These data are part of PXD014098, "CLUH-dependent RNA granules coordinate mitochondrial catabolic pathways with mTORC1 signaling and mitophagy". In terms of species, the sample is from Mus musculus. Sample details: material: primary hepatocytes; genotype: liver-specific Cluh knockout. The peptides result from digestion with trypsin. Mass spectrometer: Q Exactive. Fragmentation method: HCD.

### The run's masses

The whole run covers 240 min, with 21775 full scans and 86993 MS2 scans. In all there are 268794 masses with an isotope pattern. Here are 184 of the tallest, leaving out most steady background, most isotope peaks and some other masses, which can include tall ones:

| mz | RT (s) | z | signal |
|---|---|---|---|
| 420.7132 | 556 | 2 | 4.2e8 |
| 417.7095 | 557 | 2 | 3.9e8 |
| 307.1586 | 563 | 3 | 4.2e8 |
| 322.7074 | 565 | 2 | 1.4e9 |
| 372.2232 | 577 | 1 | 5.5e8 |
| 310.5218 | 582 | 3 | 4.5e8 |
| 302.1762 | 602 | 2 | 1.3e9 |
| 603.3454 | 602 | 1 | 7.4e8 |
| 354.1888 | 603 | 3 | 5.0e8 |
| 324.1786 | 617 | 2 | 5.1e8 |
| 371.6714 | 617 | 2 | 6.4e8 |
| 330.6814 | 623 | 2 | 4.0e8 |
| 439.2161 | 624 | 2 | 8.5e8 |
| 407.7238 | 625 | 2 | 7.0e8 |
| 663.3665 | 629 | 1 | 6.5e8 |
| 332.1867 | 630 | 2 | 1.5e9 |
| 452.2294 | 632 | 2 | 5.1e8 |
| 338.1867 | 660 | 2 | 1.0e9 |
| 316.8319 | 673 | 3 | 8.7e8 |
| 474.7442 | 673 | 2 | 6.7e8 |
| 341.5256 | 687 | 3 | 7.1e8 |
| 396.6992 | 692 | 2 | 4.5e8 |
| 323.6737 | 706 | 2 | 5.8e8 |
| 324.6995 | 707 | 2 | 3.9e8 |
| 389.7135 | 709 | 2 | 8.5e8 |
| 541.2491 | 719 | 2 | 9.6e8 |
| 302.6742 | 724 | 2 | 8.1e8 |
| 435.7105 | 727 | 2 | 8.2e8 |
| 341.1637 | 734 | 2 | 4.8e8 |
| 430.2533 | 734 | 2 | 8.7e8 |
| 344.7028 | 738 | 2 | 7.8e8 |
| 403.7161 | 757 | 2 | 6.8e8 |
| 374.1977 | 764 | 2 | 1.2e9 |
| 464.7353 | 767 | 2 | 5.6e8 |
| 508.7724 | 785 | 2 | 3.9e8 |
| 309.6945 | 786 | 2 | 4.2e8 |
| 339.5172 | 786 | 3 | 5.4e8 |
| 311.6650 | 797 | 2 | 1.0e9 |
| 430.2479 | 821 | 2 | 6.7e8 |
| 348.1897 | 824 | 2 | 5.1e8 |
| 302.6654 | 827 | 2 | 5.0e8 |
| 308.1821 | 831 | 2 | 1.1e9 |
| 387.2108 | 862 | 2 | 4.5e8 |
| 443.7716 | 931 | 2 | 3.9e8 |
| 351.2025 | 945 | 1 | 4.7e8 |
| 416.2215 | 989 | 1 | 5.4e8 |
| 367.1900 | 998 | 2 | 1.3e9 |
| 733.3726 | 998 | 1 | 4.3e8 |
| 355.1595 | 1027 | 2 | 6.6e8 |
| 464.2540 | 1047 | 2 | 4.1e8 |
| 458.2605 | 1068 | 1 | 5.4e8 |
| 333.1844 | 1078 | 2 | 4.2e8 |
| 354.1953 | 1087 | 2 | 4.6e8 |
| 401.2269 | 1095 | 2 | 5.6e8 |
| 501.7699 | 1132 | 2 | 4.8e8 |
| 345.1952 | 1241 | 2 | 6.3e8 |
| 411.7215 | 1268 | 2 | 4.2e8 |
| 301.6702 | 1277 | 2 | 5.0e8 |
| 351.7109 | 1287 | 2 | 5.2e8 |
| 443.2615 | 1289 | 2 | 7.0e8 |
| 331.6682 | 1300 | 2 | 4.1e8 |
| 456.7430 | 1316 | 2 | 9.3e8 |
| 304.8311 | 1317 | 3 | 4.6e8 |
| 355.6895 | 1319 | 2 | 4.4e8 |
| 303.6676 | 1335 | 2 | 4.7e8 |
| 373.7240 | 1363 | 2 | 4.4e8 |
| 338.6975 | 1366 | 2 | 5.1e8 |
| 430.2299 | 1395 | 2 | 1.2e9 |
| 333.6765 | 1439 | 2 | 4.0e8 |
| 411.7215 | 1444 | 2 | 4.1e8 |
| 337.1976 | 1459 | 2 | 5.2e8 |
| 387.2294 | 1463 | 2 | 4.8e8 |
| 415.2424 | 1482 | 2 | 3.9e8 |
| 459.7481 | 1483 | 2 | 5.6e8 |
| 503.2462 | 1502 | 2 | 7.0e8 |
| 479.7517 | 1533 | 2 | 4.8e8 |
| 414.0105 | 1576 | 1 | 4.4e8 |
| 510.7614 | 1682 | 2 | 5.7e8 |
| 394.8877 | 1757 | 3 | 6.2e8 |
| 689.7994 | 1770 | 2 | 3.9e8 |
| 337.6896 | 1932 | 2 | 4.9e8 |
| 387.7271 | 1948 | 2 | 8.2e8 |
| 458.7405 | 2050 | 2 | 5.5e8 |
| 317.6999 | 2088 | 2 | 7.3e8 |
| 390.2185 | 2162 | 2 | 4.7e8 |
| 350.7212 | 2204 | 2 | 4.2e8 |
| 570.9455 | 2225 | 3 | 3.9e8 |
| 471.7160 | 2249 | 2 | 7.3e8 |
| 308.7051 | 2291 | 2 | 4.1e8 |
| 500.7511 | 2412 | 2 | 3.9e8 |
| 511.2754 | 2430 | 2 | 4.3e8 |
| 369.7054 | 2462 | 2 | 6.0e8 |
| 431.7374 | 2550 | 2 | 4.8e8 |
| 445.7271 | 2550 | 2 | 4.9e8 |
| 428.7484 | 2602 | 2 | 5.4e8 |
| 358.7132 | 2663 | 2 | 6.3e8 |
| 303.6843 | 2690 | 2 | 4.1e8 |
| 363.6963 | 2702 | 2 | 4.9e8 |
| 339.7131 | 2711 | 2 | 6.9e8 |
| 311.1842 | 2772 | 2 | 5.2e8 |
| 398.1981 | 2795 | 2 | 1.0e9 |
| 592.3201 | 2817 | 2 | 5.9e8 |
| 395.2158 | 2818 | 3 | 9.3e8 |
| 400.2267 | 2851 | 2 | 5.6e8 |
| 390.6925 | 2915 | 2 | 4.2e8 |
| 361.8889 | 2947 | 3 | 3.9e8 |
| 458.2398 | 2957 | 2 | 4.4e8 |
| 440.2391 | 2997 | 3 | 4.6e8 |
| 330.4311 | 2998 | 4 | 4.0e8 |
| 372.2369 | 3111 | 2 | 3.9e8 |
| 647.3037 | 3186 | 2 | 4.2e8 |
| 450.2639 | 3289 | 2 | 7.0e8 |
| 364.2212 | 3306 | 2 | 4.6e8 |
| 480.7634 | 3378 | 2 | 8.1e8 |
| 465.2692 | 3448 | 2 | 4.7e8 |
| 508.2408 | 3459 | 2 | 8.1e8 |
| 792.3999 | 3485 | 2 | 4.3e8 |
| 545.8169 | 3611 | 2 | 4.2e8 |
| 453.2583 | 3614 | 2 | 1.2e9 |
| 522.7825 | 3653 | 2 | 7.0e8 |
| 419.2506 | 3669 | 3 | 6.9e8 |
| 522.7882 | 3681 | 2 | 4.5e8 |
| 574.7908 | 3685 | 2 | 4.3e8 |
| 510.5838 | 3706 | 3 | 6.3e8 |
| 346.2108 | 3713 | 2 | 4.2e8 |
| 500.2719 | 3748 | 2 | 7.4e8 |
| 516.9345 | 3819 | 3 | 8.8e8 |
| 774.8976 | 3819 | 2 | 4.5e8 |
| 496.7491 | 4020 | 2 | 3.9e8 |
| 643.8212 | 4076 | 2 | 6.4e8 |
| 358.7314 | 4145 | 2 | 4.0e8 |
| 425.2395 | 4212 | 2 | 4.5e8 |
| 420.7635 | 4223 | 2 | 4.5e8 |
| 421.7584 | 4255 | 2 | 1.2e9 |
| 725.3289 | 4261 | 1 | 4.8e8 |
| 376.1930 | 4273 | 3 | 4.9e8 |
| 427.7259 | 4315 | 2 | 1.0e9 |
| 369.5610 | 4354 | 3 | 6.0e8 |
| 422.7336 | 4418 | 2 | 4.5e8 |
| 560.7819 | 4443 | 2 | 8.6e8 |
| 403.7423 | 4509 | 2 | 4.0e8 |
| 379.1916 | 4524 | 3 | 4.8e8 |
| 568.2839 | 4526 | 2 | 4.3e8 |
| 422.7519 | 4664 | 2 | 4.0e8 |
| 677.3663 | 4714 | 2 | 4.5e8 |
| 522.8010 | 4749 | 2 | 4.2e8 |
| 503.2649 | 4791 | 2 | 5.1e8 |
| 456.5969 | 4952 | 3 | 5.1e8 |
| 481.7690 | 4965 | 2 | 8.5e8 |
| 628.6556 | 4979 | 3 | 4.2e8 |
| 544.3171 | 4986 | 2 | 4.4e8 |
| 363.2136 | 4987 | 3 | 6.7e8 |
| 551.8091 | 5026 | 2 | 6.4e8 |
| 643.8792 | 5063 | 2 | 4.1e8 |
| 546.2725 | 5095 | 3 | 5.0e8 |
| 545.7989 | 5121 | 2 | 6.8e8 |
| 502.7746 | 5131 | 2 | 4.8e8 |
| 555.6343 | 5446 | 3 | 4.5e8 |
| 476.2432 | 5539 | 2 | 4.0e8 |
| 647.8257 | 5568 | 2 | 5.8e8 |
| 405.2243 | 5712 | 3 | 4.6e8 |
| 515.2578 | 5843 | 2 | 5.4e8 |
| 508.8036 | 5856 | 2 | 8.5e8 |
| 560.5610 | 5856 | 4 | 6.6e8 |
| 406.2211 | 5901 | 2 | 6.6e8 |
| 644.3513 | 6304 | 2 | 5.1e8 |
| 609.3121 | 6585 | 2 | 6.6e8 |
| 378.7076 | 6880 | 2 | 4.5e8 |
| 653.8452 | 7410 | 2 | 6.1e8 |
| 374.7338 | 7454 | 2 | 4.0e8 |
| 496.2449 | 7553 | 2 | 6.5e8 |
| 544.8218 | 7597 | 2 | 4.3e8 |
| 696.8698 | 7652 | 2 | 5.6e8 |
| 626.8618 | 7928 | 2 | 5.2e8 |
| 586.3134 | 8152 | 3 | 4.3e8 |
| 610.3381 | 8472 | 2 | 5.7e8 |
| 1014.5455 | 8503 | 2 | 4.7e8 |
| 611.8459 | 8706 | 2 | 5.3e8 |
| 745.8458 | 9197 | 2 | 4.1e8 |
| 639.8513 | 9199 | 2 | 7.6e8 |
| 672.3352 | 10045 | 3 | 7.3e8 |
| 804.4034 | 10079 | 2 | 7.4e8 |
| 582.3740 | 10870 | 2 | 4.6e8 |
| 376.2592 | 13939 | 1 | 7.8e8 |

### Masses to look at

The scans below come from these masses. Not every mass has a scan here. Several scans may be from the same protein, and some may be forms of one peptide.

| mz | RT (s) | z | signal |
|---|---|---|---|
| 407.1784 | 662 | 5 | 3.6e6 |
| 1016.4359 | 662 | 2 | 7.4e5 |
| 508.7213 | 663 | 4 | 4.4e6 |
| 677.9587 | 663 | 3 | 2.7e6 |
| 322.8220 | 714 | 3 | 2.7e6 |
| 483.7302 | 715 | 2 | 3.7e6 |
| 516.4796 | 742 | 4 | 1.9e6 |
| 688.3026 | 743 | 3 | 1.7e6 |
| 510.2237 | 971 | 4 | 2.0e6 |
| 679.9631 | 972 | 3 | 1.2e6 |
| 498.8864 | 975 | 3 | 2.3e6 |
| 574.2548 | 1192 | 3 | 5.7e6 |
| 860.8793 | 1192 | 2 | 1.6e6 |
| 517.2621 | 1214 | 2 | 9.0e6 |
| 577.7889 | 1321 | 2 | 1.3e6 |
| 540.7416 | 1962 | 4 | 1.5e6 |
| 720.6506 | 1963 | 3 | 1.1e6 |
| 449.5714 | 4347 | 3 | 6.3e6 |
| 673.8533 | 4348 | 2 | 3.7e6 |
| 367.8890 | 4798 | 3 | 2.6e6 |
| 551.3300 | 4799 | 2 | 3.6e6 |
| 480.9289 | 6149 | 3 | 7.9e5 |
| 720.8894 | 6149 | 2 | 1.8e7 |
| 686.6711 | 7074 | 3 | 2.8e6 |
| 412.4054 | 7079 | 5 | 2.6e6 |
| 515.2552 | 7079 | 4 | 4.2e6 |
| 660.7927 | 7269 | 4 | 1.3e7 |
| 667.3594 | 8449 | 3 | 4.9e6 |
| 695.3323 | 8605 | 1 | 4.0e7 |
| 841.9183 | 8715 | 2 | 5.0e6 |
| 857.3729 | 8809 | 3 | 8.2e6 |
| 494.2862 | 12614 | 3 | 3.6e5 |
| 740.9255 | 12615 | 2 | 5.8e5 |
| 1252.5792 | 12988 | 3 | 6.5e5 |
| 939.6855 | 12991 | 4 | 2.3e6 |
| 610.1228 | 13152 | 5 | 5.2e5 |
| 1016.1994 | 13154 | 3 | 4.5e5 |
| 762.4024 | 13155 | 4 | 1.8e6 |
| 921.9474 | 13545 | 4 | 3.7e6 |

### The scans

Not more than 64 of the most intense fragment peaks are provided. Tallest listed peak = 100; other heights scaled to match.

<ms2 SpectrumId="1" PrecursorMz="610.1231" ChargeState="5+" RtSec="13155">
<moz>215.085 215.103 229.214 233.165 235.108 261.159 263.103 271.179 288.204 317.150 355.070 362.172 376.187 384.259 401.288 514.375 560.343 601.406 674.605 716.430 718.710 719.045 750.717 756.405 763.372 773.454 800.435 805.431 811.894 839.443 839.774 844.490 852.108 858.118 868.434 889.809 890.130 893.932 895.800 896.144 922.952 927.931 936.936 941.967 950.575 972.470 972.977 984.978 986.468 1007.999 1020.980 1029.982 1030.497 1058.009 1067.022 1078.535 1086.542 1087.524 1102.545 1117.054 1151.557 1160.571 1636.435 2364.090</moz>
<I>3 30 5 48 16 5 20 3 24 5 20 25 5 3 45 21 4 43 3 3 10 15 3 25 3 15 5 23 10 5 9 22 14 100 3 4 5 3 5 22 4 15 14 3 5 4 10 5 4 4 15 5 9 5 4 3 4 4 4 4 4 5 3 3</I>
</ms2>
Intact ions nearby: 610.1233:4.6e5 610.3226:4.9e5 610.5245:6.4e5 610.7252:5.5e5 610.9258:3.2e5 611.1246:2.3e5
Ion assignments: y2 +LR 288.204; y3 +L 401.288; y4 +L 514.375; y5 +S 601.406; y8 +YSV 950.575; y17 3+ 718.710; y18 3+ +L 756.405; y19 3+ +F 805.431; y21 3+ +GT 858.118; b2 +DV 215.103; b3 +F 362.172; y2-NH3 271.179; y3-NH3 384.259; FL-CO internal 233.165; FL internal 261.159; y17 3+ 13C 719.045
Leading candidate: DVFLGTFLYEYSRRHPDYSVSLLLR
Estimated confidence: 90%
From: Albumin (Alb, P07724)

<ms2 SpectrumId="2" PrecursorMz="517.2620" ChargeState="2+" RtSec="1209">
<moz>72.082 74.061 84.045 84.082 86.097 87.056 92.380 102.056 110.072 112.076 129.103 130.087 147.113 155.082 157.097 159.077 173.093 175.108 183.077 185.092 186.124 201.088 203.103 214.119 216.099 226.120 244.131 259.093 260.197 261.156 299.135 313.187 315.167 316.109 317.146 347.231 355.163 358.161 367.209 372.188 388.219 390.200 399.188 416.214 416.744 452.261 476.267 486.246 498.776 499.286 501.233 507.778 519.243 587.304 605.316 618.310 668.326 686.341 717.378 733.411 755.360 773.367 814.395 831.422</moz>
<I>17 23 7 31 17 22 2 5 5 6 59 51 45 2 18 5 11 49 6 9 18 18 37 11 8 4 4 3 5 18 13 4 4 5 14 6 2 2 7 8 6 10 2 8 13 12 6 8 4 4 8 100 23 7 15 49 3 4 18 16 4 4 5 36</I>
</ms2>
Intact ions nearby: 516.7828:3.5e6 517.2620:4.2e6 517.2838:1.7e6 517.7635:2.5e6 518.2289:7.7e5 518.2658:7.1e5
Ion assignments: y1 +K 147.113; y2 +N 261.156; y3 +E 390.200; y4 +E 519.243; y5 +V 618.310; y6 +V 717.378; y7 +N 831.422; b2 +TT 203.103; b3 +N 317.146; b4 +V 416.214; b7 +VEE 773.367; y1-H2O 129.103; y1-NH3 130.087; y2-NH3 244.131; y3-H2O 372.188; y4-H2O 501.233; y7-NH3 814.395; b2-H2O 185.092; b3-H2O 299.135; b4-NH3 399.188; b7-H2O 755.360; a1 74.061; a2 175.108; a4 388.219; NV-CO internal 186.124; NV internal 214.119; TN internal 216.099; EE internal 259.093; NVV internal 313.187; TNV internal 315.167; VEE internal 358.161; Imm-V 72.082; Imm-E-H2O 84.045; Imm-K-NH3 84.082; Imm-N 87.056; Imm-E 102.056
Leading candidate: TTNVVEENK
Estimated confidence: 99%
From: High mobility group nucleosome-binding domain-containing protein 5 (Hmgn5, Q9JL35)
Another precursor seems to contribute: EAVKEESIK (2+), giving b2 201.088; y2 260.197; y3 347.231; y5 605.316; b6 686.341; y6 733.411

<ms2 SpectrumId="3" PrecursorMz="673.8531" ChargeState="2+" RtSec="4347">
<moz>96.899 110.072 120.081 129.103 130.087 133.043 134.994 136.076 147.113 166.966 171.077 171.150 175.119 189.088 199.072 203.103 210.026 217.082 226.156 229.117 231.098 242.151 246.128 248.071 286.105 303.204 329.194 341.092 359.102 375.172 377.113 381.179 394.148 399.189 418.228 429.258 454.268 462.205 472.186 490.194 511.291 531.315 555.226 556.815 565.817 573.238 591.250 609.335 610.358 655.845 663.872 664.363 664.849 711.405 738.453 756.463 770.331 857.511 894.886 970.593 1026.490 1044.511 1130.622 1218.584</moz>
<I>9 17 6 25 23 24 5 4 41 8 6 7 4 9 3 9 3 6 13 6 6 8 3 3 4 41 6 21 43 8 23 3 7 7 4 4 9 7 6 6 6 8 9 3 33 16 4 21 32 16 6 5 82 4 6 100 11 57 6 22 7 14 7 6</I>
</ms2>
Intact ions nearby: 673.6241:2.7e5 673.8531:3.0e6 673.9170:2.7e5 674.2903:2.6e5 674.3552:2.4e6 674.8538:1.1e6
Ion assignments: y1 +K 147.113; y3 +GV 303.204; y4 +D 418.228; y5 +L 531.315; y7 +PK 756.463; y8 +T 857.511; y8 2+ 429.258; y9 +L 970.593; y10 +C(+57.02) 1130.622; y10 2+ 565.817; y11 2+ +S 609.335; b2 +ES 217.082; b3 +C(+57.02) 377.113; b4 +L 490.194; b5 +T 591.250; b9 1044.511; y1-H2O 129.103; y1-NH3 130.087; y7-H2O 738.453; y10-H2O 2+ 556.815; b2-H2O 199.072; b3-H2O 359.102; b4-H2O 472.186; b5-H2O 573.238; b9-H2O 1026.490; a2 189.088; a4 462.205; parent-H2O 2+ 664.849; PK internal 226.156; LD internal 229.117; SC(+57.02) internal 248.071; C(+57.02)LT internal 375.172; PKLD internal 454.268; PKLDG internal 511.291; PKLDGV internal 610.358; Imm-C(cam) 133.043
Leading candidate: ESC(+57.02)LTPKLDGVK
Estimated confidence: 99%
From: Albumin (Alb, P07724)

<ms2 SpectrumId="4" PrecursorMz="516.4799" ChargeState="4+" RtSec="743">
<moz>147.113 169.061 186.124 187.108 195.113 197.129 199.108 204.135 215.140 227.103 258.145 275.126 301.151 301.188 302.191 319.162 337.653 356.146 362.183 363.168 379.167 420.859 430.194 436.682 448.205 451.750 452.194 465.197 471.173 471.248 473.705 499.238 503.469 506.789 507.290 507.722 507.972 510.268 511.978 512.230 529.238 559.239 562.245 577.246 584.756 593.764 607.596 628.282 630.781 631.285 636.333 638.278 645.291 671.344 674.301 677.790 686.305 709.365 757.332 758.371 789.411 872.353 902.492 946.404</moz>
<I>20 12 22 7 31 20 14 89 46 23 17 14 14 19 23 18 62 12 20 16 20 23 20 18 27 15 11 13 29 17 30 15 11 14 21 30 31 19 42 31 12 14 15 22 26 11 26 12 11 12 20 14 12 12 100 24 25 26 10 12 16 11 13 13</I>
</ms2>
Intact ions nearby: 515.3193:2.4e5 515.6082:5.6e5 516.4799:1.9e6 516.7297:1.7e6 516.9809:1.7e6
Ion assignments: y1 +K 147.113; y2 +G 204.135; y3 +D 319.162; y4 +E 448.205; y5 +E 577.246; y6 +P 674.301; y6 2+ 337.653; y8 2+ +GQ 430.194; y16 3+ 607.596; y17 3+ +I 645.291; y2-H2O 186.124; y2-NH3 187.108; y3-H2O 301.151; y5-H2O 559.239; b3-H2O 362.183; b4-H2O 499.238; b5-H2O 628.282; b6-H2O 757.332; b6-H2O 2+ 379.167; b7-H2O 872.353; b7-H2O 2+ 436.682; b8-H2O 2+ 465.197; b9-H2O 2+ 529.238; b10-H2O 2+ 593.764; b12-H2O 2+ 686.305; a2 215.140; parent-H2O 4+ 511.978; parent-NH3 4+ 512.230; PE-CO internal 199.108; PE internal 227.103; KE internal 258.145; HH internal 275.126; PEE internal 356.146; PEED internal 471.173
Leading candidate: EIHHEEDGKEGQPEEDGK
Estimated confidence: 99%
From: High mobility group nucleosome-binding domain-containing protein 5 (Hmgn5, Q9JL35)

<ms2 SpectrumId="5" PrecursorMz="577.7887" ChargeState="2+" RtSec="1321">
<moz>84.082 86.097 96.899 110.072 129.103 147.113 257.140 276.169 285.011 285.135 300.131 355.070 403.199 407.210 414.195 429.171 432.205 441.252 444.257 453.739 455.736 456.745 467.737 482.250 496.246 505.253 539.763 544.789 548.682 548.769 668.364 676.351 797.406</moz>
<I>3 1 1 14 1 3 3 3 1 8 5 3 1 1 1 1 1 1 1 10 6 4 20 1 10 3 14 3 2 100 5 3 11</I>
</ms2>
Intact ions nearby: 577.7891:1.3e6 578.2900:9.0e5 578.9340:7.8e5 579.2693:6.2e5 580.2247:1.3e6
Ion assignments: -
Leading candidate: no confident match

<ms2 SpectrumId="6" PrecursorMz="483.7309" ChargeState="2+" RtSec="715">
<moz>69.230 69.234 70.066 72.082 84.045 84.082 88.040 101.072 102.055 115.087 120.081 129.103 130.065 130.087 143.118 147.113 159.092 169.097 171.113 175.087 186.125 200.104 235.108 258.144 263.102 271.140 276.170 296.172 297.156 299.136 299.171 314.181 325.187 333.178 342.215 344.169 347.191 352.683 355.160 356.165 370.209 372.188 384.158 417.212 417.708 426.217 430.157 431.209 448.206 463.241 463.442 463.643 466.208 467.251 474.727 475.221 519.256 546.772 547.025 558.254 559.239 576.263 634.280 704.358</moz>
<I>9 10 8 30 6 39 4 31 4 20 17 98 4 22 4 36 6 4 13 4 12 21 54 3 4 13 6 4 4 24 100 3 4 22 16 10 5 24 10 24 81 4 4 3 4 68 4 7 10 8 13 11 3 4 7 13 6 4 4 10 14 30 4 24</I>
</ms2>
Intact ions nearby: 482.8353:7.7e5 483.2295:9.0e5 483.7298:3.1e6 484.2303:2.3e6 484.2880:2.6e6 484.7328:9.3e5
Ion assignments: y1 +K 147.113; y3 +GE 333.178; y4 +D 448.206; y5 +Q 576.263; y6 +K 704.358; y6 2+ 352.683; y7 2+ +F 426.217; b2 +DF 263.102; b4 +KQ 519.256; b5 +D 634.280; y1-H2O 129.103; y1-NH3 130.087; y2-H2O 258.144; y5-H2O 558.254; y5-NH3 559.239; y6-NH3 2+ 344.169; y7-H2O 2+ 417.212; y7-NH3 2+ 417.708; a1 88.040; a2 235.108; parent-H2O 2+ 474.727; parent-NH3 2+ 475.221; KQD internal 372.188; QDGE internal 430.157; Imm-E-H2O 84.045; Imm-K-NH3 84.082; Imm-Q 101.072; Imm-E 102.055; Imm-F 120.081
Leading candidate: DFKQDGEK
Estimated confidence: 99%
From: High mobility group nucleosome-binding domain-containing protein 5 (Hmgn5, Q9JL35)

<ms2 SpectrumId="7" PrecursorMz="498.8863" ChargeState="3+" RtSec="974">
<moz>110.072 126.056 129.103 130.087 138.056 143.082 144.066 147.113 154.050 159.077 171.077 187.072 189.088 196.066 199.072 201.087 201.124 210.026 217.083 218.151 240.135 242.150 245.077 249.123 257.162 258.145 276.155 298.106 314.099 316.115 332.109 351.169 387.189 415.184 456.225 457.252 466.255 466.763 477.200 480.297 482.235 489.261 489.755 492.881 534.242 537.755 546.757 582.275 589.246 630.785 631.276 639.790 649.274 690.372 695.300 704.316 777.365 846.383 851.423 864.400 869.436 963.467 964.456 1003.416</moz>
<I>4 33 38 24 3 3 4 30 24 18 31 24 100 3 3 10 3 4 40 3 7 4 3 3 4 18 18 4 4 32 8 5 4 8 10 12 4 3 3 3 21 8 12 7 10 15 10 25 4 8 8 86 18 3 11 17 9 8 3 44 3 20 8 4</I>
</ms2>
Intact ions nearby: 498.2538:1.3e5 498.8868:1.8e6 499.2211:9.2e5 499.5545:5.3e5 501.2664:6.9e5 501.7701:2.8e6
Ion assignments: y1 +K 147.113; y2 +E 276.155; y4 +EE 534.242; y5 +D 649.274; y6 +K 777.365; y7 +S 864.400; y8 +V 963.467; y8 2+ 482.235; y9 2+ +E 546.757; y10 2+ +A 582.275; y11 2+ +D 639.790; y12 2+ +E 704.316; b2 +SE 217.083; b3 +D 332.109; b8 846.383; y1-H2O 129.103; y1-NH3 130.087; y2-H2O 258.145; y3-H2O 387.189; y9-H2O 2+ 537.755; y11-H2O 2+ 630.785; y11-NH3 2+ 631.276; y12-H2O 2+ 695.300; b2-H2O 199.072; b3-H2O 314.099; b8-NH3 2+ 415.184; a2 189.088; parent-H2O 3+ 492.881; DA-CO internal 159.077; DA internal 187.072; AE internal 201.087; ED internal 245.077; EDA-H2O internal 298.106; EDA internal 316.115
Leading candidate: SEDAEVSKDEEEK
Estimated confidence: 99%
From: High mobility group nucleosome-binding domain-containing protein 5 (Hmgn5, Q9JL35)

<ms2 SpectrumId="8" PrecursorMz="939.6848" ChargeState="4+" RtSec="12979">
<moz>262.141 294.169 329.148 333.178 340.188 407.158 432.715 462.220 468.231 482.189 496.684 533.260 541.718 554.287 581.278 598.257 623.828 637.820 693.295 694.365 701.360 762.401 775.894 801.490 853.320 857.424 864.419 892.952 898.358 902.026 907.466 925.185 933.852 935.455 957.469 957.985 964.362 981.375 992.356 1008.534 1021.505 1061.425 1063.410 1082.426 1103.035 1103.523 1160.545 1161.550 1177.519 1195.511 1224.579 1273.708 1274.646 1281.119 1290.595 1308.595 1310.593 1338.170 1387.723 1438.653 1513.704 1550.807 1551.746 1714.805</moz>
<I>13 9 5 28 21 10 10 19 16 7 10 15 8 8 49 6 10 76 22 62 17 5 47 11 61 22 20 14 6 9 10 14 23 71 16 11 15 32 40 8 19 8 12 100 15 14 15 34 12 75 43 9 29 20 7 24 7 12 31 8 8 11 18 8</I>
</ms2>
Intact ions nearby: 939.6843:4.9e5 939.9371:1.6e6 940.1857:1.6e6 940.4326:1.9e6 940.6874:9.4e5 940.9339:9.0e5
Ion assignments: y2 +DK 262.141; y3 +A 333.178; y4 +E 462.220; y5 +A 533.260; y6 +C(+57.02) 693.295; y7 +C(+57.02) 853.320; y8 +Q 981.375; y9 +T 1082.426; y9 2+ 541.718; y10 +L 1195.511; y10 2+ 598.257; y11 +I 1308.595; b2 +RH 294.169; b4 +PY 554.287; b5 +F 701.360; b6 +Y 864.419; b6 2+ 432.715; b7 +A 935.455; b7 2+ 468.231; b9 +PE 1161.550; b9 2+ 581.278; b10 +L 1274.646; b10 2+ 637.820; b11 +L 1387.723; b11 2+ 694.365; b12 +Y 1550.807; b12 2+ 775.894; b13 2+ +Y 857.424; b14 2+ +A 892.952; b15 2+ +E 957.469; b16 2+ +Q 1021.505; b17 2+ +Y 1103.035; b19 2+ +NE 1224.579; b20 2+ +I 1281.119; y8-NH3 964.362; y8-H2O 2+ 482.189; y10-H2O 1177.519; y11-H2O 1290.595; a7 907.466; AEQ internal 329.148; PEL internal 340.188; YNE internal 407.158
Leading candidate: RHPYFYAPELLYYAEQYNEILTQC(+57.02)C(+57.02)AEADK
Estimated confidence: 99%
From: Albumin (Alb, P07724)

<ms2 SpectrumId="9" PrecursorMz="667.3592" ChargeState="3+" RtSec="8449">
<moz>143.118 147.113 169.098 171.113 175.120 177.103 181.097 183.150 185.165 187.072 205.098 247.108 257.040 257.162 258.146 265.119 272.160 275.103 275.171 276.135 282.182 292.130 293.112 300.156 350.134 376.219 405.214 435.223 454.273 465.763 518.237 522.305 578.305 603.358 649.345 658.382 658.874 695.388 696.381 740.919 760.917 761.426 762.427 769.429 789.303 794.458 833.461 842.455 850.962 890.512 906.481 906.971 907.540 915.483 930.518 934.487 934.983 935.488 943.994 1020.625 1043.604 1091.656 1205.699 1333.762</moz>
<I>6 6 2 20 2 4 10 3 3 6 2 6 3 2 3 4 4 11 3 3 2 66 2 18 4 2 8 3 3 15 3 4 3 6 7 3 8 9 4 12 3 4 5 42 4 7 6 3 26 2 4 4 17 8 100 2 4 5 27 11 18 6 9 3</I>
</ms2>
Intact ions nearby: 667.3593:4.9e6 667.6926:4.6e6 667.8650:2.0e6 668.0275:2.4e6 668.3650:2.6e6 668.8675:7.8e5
Ion assignments: y1 +K 147.113; y2 +Q 275.171; y3 +T 376.219; y5 +RY 695.388; y6 +V 794.458; y7 +L 907.540; y7 2+ 454.273; y8 +I 1020.625; y9 +A 1091.656; y10 +N 1205.699; y10 2+ 603.358; y11 +Q 1333.762; y12 2+ +F 740.919; y13 2+ +G 769.429; y14 2+ +Y 850.962; y15 2+ +E 915.483; y16 2+ +G 943.994; b2 +LG 171.113; b3 +E 300.156; y2-H2O 257.162; y2-NH3 258.146; y7-NH3 890.512; y11-H2O 2+ 658.382; y11-NH3 2+ 658.874; y13-NH3 2+ 760.917; y14-NH3 2+ 842.455; y15-H2O 2+ 906.481; y15-NH3 2+ 906.971; y16-H2O 2+ 934.983; y16-NH3 2+ 935.488; a2 143.118; a3 272.160; GF-CO internal 177.103; GE internal 187.072; GF internal 205.098; YT-H2O internal 247.108; YT internal 265.119; EY-H2O internal 275.103; FQ internal 276.135; EY internal 293.112; GEY internal 350.134
Leading candidate: LGEYGFQNAILVRYTQK
Estimated confidence: 99%
From: Albumin (Alb, P07724)
Another precursor seems to contribute: YQIPALAQAGFR (2+), giving y1 175.120; b2 292.130; b3 405.214; y5 578.305; y6 649.345; y7 762.427; y8 833.461; y9 930.518; y10 1043.604

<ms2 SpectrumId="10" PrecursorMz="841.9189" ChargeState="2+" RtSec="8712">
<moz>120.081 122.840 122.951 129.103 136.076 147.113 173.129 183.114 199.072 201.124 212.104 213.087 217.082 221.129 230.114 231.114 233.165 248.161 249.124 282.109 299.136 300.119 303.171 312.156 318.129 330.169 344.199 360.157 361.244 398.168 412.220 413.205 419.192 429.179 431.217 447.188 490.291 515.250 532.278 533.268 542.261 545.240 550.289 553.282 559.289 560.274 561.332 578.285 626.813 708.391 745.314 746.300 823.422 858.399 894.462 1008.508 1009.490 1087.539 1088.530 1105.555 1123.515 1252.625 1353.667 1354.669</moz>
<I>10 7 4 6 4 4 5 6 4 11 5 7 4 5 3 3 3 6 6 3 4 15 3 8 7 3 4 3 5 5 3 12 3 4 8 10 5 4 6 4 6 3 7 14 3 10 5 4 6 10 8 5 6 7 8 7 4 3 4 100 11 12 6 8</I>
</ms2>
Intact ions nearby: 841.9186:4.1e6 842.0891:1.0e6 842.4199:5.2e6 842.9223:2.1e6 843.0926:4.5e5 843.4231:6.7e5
Ion assignments: y1 +K 147.113; y2 +T 248.161; y3 +I 361.244; y4 +E 490.291; y5 +A 561.332; y6 +F 708.391; y7 +D 823.422; y7 2+ 412.220; y8 +A 894.462; y9 +N 1008.508; y10 +P 1105.555; y10 2+ 553.282; y11 +F 1252.625; y11 2+ 626.813; y12 +T 1353.667; b2 +LS 201.124; b3 +Q(+0.98) 330.169; b4 +T 431.217; b5 +F 578.285; y1-H2O 129.103; y10-H2O 1087.539; y10-NH3 1088.530; b2-H2O 183.114; b3-H2O 312.156; b4-H2O 413.205; b5-H2O 560.274; a2 173.129; a5 550.289; SQ(+0.98)-H2O internal 199.072; PN internal 212.104; SQ(+0.98) internal 217.082; TF-CO internal 221.129; TF-H2O internal 231.114; TF internal 249.124; SQ(+0.98)T-H2O internal 300.119; SQ(+0.98)T internal 318.129; PNAD internal 398.168; PNADF internal 545.240; Imm-F 120.081; y12 13C 1354.669
Leading candidate: LSQ(+0.98)TFPNADFAEITK
Estimated confidence: 99%
From: Albumin (Alb, P07724)

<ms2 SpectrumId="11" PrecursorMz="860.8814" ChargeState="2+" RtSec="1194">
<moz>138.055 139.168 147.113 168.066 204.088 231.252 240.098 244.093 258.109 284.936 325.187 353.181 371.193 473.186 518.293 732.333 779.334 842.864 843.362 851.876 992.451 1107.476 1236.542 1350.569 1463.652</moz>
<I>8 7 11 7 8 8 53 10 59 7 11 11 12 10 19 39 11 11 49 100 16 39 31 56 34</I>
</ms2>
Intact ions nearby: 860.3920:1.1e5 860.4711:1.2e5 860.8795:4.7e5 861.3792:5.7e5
Ion assignments: y1 +K 147.113; y5 518.293; y9 992.451; y10 +D 1107.476; y11 +E 1236.542; y12 +N 1350.569; y13 +I 1463.652; y13 2+ 732.333; b2 +EQ 258.109; b3 +I 371.193; b2-H2O 240.098; b3-H2O 353.181; parent-H2O 2+ 851.876; NE internal 244.093
Leading candidate: EQINEDTEEDGGEKK
Estimated confidence: 99%
From: High mobility group nucleosome-binding domain-containing protein 5 (Hmgn5, Q9JL35)

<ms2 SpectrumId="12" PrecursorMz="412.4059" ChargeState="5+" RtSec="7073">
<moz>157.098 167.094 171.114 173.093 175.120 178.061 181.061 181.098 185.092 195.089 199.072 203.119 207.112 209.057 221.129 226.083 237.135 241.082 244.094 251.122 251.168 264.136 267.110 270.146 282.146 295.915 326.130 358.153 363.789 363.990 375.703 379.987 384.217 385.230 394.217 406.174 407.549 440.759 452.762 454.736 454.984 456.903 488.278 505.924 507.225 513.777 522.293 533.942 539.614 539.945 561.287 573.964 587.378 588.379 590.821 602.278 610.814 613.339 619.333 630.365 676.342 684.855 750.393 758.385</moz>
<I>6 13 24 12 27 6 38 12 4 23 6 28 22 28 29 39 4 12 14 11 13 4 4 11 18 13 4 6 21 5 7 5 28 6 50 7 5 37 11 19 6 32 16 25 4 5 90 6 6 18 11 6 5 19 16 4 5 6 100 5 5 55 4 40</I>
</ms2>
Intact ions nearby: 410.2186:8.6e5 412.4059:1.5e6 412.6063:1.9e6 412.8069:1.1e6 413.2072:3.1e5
Ion assignments: y1 +R 175.120; y4 2+ +VAR 251.168; y5 +E 630.365; y6 2+ +H 384.217; y7 2+ +L 440.759; y8 2+ +Y 522.293; y9 2+ +H 590.821; y9 3+ 394.217; y10 2+ +G 619.333; y11 2+ +M 684.855; y11 3+ 456.903; y12 2+ +F 758.385; y12 3+ 505.924; y13 3+ +T 539.614; y15 5+ +PT 363.789; b2 +EN 244.094; y3-NH3 385.230; y5-NH3 613.339; y6-NH3 750.393; y6-NH3 2+ 375.703; y8-NH3 2+ 513.777; y10-NH3 2+ 610.814; y11-NH3 2+ 676.342; b2-H2O 226.083; GH-CO internal 167.094; VA internal 171.114; GH internal 195.089; HE internal 267.110; MGH internal 326.130; GHY internal 358.153; y15 5+ 13C 363.990
Leading candidate: ENPTTFMGHYLHEVARR
Estimated confidence: 99%
From: Albumin (Alb, P07724)

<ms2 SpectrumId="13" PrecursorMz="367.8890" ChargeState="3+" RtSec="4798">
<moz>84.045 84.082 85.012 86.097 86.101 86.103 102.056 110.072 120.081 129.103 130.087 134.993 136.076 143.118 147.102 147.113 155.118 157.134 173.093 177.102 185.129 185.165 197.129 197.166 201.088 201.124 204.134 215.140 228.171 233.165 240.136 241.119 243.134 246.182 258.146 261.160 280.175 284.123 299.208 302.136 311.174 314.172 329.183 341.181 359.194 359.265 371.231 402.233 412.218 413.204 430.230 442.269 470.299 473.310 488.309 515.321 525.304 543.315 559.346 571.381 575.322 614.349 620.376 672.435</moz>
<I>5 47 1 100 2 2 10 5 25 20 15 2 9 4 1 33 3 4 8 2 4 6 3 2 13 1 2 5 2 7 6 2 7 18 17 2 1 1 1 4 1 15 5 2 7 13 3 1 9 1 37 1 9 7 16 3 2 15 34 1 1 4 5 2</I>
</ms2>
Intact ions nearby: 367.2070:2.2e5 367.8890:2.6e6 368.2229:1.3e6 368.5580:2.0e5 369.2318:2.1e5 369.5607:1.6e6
Ion assignments: y1 +K 147.113; y2 +V 246.182; y3 +L 359.265; y4 +E 488.309; y5 +A 559.346; y5 2+ 280.175; y6 +L 672.435; b2 +KQ(+0.98) 258.146; b3 +T 359.194; b4 +A 430.230; b5 +L 543.315; b6 +A 614.349; y1-H2O 129.103; y1-NH3 130.087; y2-H2O 228.171; y4-H2O 470.299; b2-H2O 240.136; b2-NH3 241.119; b3-H2O 341.181; b4-H2O 412.218; b4-NH3 413.204; b5-H2O 525.304; a4 402.233; a5 515.321; AL-CO internal 157.134; TA internal 173.093; AL internal 185.129; AE internal 201.088; EL-CO internal 215.140; EL internal 243.134; Q(+0.98)TA-H2O internal 284.123; Q(+0.98)TA internal 302.136; LAE internal 314.172; Imm-E-H2O 84.045; Imm-K-NH3 84.082; Imm-L/I 86.097; Imm-E 102.056
Leading candidate: KQ(+0.98)TALAELVK
Estimated confidence: 99%
From: Albumin (Alb, P07724)

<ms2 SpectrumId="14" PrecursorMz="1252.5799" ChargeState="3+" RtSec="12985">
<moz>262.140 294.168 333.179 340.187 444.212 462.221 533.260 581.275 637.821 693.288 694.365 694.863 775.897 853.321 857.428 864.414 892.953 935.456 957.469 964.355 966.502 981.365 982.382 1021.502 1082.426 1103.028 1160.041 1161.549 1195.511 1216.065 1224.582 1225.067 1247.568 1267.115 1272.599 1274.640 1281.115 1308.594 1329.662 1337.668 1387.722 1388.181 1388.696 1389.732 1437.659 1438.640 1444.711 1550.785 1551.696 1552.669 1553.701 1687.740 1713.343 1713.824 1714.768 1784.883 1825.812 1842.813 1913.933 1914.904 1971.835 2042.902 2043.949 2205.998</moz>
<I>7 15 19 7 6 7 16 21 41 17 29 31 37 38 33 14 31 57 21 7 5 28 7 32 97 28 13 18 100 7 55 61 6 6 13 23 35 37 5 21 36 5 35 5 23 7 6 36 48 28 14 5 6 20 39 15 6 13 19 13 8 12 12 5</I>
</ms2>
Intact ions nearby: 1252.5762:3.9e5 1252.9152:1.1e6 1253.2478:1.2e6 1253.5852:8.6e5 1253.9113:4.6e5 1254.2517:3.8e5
The same neutral mass as scan 8, at another charge and at about the same time. Recurring here: that scan's y3, y4, y5, y6, y7, y9, y10 and y11.
Ion assignments: y2 +DK 262.140; y3 +A 333.179; y4 +E 462.221; y5 +A 533.260; y6 +C(+57.02) 693.288; y7 +C(+57.02) 853.321; y9 +TQ 1082.426; y10 +L 1195.511; y11 +I 1308.594; y12 +E 1437.659; y13 +N 1551.696; y14 +Y 1714.768; y15 +Q 1842.813; y16 +E 1971.835; y17 +A 2042.902; b2 +RH 294.168; b6 864.414; b7 +A 935.456; b9 +PE 1161.549; b9 2+ 581.275; b10 +L 1274.640; b10 2+ 637.821; b11 +L 1387.722; b11 2+ 694.365; b12 +Y 1550.785; b12 2+ 775.897; b13 2+ +Y 857.428; b14 +A 1784.883; b14 2+ 892.953; b15 +E 1913.933; b15 2+ 957.469; b16 2+ +Q 1021.502; b17 2+ +Y 1103.028; b18 2+ +N 1160.041; b19 2+ +E 1224.582; b20 2+ +I 1281.115; b21 2+ +L 1337.668; b22 2+ +T 1388.181; y4-H2O 444.212; y8-NH3 964.355; b19-NH3 2+ 1216.065; b20-NH3 2+ 1272.599; PEL internal 340.187; b11 2+ 13C 694.863
Leading candidate: RHPYFYAPELLYYAEQYNEILTQC(+57.02)C(+57.02)AEADK
Estimated confidence: 99%
From: Albumin (Alb, P07724)

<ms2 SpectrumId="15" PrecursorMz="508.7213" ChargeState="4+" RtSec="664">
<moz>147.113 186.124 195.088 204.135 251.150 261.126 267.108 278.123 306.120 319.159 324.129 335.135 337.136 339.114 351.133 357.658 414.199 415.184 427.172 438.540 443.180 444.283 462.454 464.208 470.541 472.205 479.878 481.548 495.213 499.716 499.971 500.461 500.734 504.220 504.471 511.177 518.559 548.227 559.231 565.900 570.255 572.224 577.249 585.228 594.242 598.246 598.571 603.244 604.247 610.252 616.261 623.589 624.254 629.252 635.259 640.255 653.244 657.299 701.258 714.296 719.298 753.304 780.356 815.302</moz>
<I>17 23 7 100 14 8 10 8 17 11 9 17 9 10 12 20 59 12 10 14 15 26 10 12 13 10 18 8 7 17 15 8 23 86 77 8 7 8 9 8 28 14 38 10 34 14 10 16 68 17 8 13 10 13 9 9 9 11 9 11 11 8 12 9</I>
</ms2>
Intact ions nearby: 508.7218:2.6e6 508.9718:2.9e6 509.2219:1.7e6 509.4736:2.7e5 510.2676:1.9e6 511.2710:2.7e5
Ion assignments: y1 +K 147.113; y2 +G 204.135; y3 +D 319.159; y5 +EE 577.249; y6 +H 714.296; y6 2+ 357.658; y7 2+ +L 414.199; y12 2+ 657.299; y12 3+ 438.540; y13 3+ +E 481.548; y15 3+ +HE 570.255; b3 +EGH 324.129; b11 2+ 603.244; b16 3+ 610.252; b17 3+ +G 629.252; y2-H2O 186.124; y5-H2O 559.231; b3-H2O 306.120; b4-H2O 443.180; b5-H2O 572.224; b6-H2O 701.258; b6-H2O 2+ 351.133; b8-H2O 815.302; b9-H2O 2+ 472.205; b11-H2O 2+ 594.242; b13-H2O 2+ 719.298; parent-H2O 4+ 504.220; parent-NH3 4+ 504.471; GH internal 195.088; LH internal 251.150; HE internal 267.108; HEED internal 511.177
Leading candidate: EGHHEEGGKEDLHEEDGK
Estimated confidence: 99%
From: High mobility group nucleosome-binding domain-containing protein 5 (Hmgn5, Q9JL35)

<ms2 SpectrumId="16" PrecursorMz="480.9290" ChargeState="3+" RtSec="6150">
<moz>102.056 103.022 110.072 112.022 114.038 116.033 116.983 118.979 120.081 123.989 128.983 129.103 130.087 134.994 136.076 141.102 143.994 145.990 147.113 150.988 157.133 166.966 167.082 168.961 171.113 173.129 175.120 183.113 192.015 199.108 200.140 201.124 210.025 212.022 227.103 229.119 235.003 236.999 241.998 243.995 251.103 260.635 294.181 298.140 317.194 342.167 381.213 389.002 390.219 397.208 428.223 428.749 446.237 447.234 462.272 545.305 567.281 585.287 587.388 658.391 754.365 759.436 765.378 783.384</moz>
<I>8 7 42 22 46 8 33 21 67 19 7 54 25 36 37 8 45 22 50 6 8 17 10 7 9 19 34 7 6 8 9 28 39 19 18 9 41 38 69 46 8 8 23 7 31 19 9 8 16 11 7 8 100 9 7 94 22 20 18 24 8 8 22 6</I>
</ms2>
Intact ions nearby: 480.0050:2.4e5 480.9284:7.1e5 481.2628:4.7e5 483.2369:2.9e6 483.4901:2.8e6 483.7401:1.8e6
Ion assignments: y1 +R 175.120; y3 +AA 317.194; y4 +E 446.237; y5 +V 545.305; y6 +L 658.391; y7 +T 759.436; y8 2+ +P 428.749; b3 +APQ(+0.98) 298.140; b4 +V 397.208; b6 +ST 585.287; b8 +PT 783.384; y4-H2O 428.223; b6-H2O 567.281; b8-H2O 765.378; a2 141.102; Imm-E 102.056
Leading candidate: APQ(+0.98)VSTPTLVEAAR
Estimated confidence: 95%
From: Albumin (Alb, P07724)

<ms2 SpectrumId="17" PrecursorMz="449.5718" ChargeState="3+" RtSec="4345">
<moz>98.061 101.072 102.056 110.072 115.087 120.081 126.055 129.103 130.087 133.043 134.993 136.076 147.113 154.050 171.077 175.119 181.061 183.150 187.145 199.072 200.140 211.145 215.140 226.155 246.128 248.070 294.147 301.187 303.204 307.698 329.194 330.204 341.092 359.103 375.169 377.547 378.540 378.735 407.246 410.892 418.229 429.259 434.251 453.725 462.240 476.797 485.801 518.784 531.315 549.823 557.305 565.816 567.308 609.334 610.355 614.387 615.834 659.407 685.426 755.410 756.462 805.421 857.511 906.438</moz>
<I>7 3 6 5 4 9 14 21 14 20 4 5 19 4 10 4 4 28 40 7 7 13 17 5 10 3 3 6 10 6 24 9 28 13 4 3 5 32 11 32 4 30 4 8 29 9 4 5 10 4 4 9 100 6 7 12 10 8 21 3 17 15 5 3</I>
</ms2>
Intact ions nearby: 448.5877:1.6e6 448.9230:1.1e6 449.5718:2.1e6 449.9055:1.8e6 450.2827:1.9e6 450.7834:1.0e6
Same neutral mass as scan 3, at another charge and at about the same time. Shared peaks include scan 3's y3, y4, y5, y7, y8, y8 2+, y10 2+ and y11 2+.
Ion assignments: y1 +K 147.113; y3 +GV 303.204; y4 +D 418.229; y5 +L 531.315; y6 +K 659.407; y7 +P 756.462; y7 2+ 378.735; y8 +T 857.511; y8 2+ 429.259; y9 2+ +L 485.801; y10 2+ +C(+57.02) 565.816; y10 3+ 377.547; y11 2+ +S 609.334; y1-H2O 129.103; y1-NH3 130.087; y9-H2O 2+ 476.797; y10-NH3 2+ 557.305; b2-H2O 199.072; b3-H2O 359.103; a1 102.056; C(+57.02)LT internal 375.169; PKLDGV internal 610.355; Imm-C(cam) 133.043
Leading candidate: ESC(+57.02)LTPKLDGVK
Estimated confidence: 99%
From: Albumin (Alb, P07724)

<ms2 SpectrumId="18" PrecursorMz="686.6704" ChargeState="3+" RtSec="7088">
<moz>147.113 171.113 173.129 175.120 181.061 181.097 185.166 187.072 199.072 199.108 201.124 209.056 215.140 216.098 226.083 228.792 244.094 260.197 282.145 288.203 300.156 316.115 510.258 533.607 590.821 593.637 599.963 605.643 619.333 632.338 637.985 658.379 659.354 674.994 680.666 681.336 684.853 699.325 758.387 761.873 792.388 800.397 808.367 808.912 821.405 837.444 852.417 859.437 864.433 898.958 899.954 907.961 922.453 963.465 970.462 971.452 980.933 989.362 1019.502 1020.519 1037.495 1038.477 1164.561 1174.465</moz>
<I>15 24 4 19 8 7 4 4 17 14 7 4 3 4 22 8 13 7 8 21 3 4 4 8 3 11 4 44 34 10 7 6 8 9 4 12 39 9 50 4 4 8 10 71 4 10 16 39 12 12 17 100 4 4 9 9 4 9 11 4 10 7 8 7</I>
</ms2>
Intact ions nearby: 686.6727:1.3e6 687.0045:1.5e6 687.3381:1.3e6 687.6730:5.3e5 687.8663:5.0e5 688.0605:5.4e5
Same neutral mass as scan 12, at another charge and at about the same time. Shared peaks include that scan's b2, y1, y9 2+, y10 2+, y11 2+ and y12 2+.
Ion assignments: y1 +R 175.120; y9 2+ 590.821; y10 2+ +G 619.333; y11 2+ +M 684.853; y12 2+ +F 758.387; y13 2+ +T 808.912; y14 2+ +T 859.437; y15 2+ +P 907.961; y15 3+ 605.643; b2 +EN 244.094; y13-NH3 2+ 800.397; y15-H2O 2+ 898.958; b2-H2O 226.083; a2 216.098; parent-H2O 3+ 680.666; VA internal 171.113; PT-H2O internal 181.097; PT internal 199.108; PTT-H2O internal 282.145; PTT internal 300.156
Leading candidate: ENPTTFMGHYLHEVARR
Estimated confidence: 99%
From: Albumin (Alb, P07724)

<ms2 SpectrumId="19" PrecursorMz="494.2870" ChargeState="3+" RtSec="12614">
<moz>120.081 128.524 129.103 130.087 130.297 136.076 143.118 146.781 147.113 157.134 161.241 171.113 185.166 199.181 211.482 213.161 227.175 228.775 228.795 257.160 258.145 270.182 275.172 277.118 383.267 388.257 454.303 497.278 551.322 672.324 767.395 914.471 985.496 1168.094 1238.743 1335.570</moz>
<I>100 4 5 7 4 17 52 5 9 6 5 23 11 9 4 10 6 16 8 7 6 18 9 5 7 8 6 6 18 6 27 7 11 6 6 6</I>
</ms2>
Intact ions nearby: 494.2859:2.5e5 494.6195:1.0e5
Ion assignments: y1 +K 147.113; y2 +Q 275.172; y3 +L 388.257; y4 +Y 551.322; y6 +SQ(+0.98) 767.395; y7 +F 914.471; y8 +A 985.496; b2 +GL 171.113; b3 +V 270.182; b4 +L 383.267; y1-H2O 129.103; y1-NH3 130.087; y2-H2O 257.160; y2-NH3 258.145; a2 143.118; LV-CO internal 185.166; LI-CO internal 199.181; LV internal 213.161; LI internal 227.175; Imm-F 120.081; Imm-Y 136.076
Leading candidate: GLVLIAFSQ(+0.98)YLQK
Estimated confidence: 95%
From: Albumin (Alb, P07724)

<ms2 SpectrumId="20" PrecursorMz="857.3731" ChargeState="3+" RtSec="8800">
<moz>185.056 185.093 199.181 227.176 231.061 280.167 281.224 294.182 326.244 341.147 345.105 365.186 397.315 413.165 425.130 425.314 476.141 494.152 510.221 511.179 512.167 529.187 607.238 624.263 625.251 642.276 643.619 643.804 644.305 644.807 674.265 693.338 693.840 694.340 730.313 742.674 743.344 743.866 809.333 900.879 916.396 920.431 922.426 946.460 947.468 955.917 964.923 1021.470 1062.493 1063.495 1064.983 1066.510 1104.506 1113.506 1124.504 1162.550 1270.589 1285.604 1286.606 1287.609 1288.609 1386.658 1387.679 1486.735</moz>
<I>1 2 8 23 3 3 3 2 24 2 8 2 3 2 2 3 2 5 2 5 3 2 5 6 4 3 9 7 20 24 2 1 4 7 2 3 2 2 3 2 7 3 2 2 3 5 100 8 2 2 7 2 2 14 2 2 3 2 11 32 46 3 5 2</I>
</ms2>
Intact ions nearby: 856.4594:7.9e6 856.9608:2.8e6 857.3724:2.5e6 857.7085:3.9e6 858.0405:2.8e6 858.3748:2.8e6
Ion assignments: y2 +FK 294.182; y15 2+ 916.396; y17 2+ +LP 1021.470; y18 2+ +S 1064.983; y19 2+ +P 1113.506; y19 3+ 742.674; b2 +DD 231.061; b3 +N 345.105; b5 +PS 529.187; b6 +L 642.276; b17 2+ 964.923; y19-H2O 2+ 1104.506; b4-NH3 425.130; b5-H2O 511.179; b5-NH3 512.167; b6-H2O 624.263; b6-NH3 625.251; b17-H2O 2+ 955.917
Leading candidate: DDNPSLPPFERPEAEAM(+31.99)C(+57.02)TSFK
Estimated confidence: 35%
From: Albumin (Alb, P07724), if the peptide is right

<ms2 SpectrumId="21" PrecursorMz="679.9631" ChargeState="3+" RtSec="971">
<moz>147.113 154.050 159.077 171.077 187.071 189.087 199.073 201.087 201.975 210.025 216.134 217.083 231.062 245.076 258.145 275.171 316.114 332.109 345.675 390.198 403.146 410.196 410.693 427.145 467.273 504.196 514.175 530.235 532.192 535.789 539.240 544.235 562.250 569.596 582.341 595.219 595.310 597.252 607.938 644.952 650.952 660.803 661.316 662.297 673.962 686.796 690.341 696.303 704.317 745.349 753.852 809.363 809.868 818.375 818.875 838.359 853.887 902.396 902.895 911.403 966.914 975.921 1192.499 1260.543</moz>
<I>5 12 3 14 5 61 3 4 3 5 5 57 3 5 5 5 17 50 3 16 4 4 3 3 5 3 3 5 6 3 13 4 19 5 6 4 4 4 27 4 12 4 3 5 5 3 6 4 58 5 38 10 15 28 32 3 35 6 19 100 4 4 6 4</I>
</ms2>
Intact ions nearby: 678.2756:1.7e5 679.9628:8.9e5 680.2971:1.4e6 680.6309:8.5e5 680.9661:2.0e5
Compared with scan 7, this peptide measures about 543.23 Da heavier. Shared peaks include scan 7's b2, b3 and y1. Moved by the same mass, divided by the ion's charge: scan 7's y5 to 1192.499 (y10 here), y8 2+ to 753.852 (y13 2+ here), y9 2+ to 818.375 (y14 2+ here), y10 2+ to 853.887 (y15 2+ here), y11 2+ to 911.403 (y16 2+ here).
Ion assignments: y1 +K 147.113; y3 +NE 390.198; y5 +GD 562.250; y6 +K 690.341; y6 2+ 345.675; y7 2+ +E 410.196; y9 2+ +EE 539.240; y10 +D 1192.499; y11 2+ +K 660.803; y12 2+ +S 704.317; y13 2+ +V 753.852; y14 2+ +E 818.375; y15 2+ +A 853.887; y15 3+ 569.596; y16 2+ +D 911.403; y16 3+ 607.938; y17 2+ +E 975.921; y17 3+ 650.952; b2 +SE 217.083; b3 +D 332.109; b4 +A 403.146; b5 +E 532.192; y2-H2O 258.145; y5-H2O 544.235; y9-H2O 2+ 530.235; y14-H2O 2+ 809.363; y14-NH3 2+ 809.868; y16-H2O 2+ 902.396; y16-NH3 2+ 902.895; y17-H2O 2+ 966.914; b2-H2O 199.073; b5-H2O 514.175; a2 189.087; a5 504.196; parent-H2O 3+ 673.962; DA-CO internal 159.077; DA internal 187.071; AE internal 201.087; SK internal 216.134; ED internal 245.076; EDA internal 316.114; y14 2+ 13C 818.875
Leading candidate: SEDAEVSKDEEEKGDNEK
Estimated confidence: 99%
From: High mobility group nucleosome-binding domain-containing protein 5 (Hmgn5, Q9JL35)

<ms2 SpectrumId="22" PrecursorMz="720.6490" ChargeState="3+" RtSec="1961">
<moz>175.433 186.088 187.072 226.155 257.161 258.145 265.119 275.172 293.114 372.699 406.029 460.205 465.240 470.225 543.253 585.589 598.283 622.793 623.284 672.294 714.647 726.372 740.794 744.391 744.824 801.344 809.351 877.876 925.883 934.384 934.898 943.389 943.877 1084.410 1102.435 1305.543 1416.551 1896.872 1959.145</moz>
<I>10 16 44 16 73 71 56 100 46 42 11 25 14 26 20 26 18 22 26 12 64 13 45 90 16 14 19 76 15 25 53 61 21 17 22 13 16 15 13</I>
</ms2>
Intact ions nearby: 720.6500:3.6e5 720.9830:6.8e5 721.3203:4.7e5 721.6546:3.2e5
Ion assignments: y2 +QK 275.172; y6 744.391; y6 2+ 372.699; y8 2+ +GQ 465.240; y11 2+ +GEE 622.793; y13 2+ +ED 744.824; y14 2+ +E 809.351; y15 2+ +H 877.876; y15 3+ 585.589; y16 3+ +L 623.284; b2 +EY 293.114; b4 +LH 543.253; b5 +E 672.294; b6 +E 801.344; b9 +DGE 1102.435; b12 +EGQ 1416.551; b16 2+ 943.389; y2-H2O 257.161; y2-NH3 258.145; y6-H2O 726.372; b9-H2O 1084.410; b16-H2O 2+ 934.384; a2 265.119; parent-H2O 3+ 714.647; GQ internal 186.088; GE internal 187.072; PK internal 226.155; PKED internal 470.225; PKEDQ internal 598.283
Leading candidate: EYLHEEDGEEGQPKEDQK
Estimated confidence: 99%
From: High mobility group nucleosome-binding domain-containing protein 5 (Hmgn5, Q9JL35)

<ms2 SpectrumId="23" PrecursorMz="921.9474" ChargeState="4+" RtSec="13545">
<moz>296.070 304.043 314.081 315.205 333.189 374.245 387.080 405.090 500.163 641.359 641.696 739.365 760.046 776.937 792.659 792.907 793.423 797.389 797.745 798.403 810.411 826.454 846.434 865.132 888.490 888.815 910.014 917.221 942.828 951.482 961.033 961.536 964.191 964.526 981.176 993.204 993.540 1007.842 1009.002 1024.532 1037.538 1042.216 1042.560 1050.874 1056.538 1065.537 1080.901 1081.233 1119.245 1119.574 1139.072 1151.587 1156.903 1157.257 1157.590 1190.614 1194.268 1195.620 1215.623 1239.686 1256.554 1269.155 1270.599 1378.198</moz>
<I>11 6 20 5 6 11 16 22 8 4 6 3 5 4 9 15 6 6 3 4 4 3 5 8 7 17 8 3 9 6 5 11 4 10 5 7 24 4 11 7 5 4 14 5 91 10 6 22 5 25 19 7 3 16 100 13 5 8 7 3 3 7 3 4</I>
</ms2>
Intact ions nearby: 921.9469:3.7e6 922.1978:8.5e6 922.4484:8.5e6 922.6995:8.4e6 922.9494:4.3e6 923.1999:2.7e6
Ion assignments: y10 2+ 641.359; y13 2+ +SAI 776.937; y20 3+ 810.411; y23 3+ +QRL 942.828; y24 3+ +D 981.176; y26 3+ +PE 1056.538; b2 +C(+39.99)C(+57.02) 304.043; b3 +T 405.090; b10 1256.554; y9-NH3 1151.587; y19-H2O 2+ 1157.590; b3-H2O 387.080; b4-H2O 500.163
Leading candidate: C(+39.99)C(+57.02)TLPEDQRLPC(+57.02)VEDYLSAILNRVC(+57.02)LLHEK
Estimated confidence: 40%
From: Albumin (Alb, P07724), if the peptide is right

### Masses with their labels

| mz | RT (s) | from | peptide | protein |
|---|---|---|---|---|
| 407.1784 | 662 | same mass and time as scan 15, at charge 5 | EGHHEEGGKEDLHEEDGK | Hmgn5 |
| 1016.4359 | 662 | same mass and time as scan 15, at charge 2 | EGHHEEGGKEDLHEEDGK | Hmgn5 |
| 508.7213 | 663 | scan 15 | EGHHEEGGKEDLHEEDGK | Hmgn5 |
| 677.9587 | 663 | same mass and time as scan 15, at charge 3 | EGHHEEGGKEDLHEEDGK | Hmgn5 |
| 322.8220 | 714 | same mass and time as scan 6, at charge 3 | DFKQDGEK | Hmgn5 |
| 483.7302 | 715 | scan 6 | DFKQDGEK | Hmgn5 |
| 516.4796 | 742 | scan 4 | EIHHEEDGKEGQPEEDGK | Hmgn5 |
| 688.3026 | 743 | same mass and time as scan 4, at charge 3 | EIHHEEDGKEGQPEEDGK | Hmgn5 |
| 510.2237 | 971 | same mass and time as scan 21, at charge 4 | SEDAEVSKDEEEKGDNEK | Hmgn5 |
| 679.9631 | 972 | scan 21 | SEDAEVSKDEEEKGDNEK | Hmgn5 |
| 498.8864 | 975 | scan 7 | SEDAEVSKDEEEK | Hmgn5 |
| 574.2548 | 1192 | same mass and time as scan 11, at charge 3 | EQINEDTEEDGGEKK | Hmgn5 |
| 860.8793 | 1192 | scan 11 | EQINEDTEEDGGEKK | Hmgn5 |
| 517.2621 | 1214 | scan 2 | TTNVVEENK | Hmgn5 |
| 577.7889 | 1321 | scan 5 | unknown | - |
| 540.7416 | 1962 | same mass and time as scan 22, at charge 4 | EYLHEEDGEEGQPKEDQK | Hmgn5 |
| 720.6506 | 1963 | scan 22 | EYLHEEDGEEGQPKEDQK | Hmgn5 |
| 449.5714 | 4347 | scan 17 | ESC(+57.02)LTPKLDGVK | Alb |
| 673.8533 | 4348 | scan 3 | ESC(+57.02)LTPKLDGVK | Alb |
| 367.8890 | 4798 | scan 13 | KQ(+0.98)TALAELVK | Alb |
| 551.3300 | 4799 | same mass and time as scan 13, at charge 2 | KQ(+0.98)TALAELVK | Alb |
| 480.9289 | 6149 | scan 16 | APQ(+0.98)VSTPTLVEAAR | Alb |
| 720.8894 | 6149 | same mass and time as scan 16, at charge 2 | APQ(+0.98)VSTPTLVEAAR | Alb |
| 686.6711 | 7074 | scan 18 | ENPTTFMGHYLHEVARR | Alb |
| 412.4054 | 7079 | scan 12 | ENPTTFMGHYLHEVARR | Alb |
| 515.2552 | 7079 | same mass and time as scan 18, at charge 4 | ENPTTFMGHYLHEVARR | Alb |
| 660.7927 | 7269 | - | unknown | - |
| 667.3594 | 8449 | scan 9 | LGEYGFQNAILVRYTQK | Alb |
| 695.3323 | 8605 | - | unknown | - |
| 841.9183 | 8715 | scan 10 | LSQ(+0.98)TFPNADFAEITK | Alb |
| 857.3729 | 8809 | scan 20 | DDNPSLPPFERPEAEAM(+31.99)C(+57.02)TSFK (only a guess) | Alb, if the peptide is right |
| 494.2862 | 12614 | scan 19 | GLVLIAFSQ(+0.98)YLQK | Alb |
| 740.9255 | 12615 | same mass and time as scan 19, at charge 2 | GLVLIAFSQ(+0.98)YLQK | Alb |
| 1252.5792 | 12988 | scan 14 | RHPYFYAPELLYYAEQYNEILTQC(+57.02)C(+57.02)AEADK | Alb |
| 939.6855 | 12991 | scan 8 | RHPYFYAPELLYYAEQYNEILTQC(+57.02)C(+57.02)AEADK | Alb |
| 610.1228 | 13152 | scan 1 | DVFLGTFLYEYSRRHPDYSVSLLLR | Alb |
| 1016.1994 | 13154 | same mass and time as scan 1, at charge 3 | DVFLGTFLYEYSRRHPDYSVSLLLR | Alb |
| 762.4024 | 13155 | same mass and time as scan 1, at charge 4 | DVFLGTFLYEYSRRHPDYSVSLLLR | Alb |
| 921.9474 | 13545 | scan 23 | C(+39.99)C(+57.02)TLPEDQRLPC(+57.02)VEDYLSAILNRVC(+57.02)LLHEK (only a guess) | Alb, if the peptide is right |

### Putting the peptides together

- Scans 1, 3, 8, 9, 10, 12, 13, 14, 16, 17, 18 and 19: 9 peptides of Albumin (Alb, P07724). These scans cover residues 45-57, 153-210, 243-257, 348-372, 422-452 and 549-558 of its 608 residues. Scans 20 and 23 may belong here too.
- Scans 2, 4, 6, 7, 11, 15, 21 and 22: 8 peptides of High mobility group nucleosome-binding domain-containing protein 5 (Hmgn5, Q9JL35). These scans cover residues 45-53, 99-113, 167-184, 273-308, 336-353 and 392-399 of its 406 residues.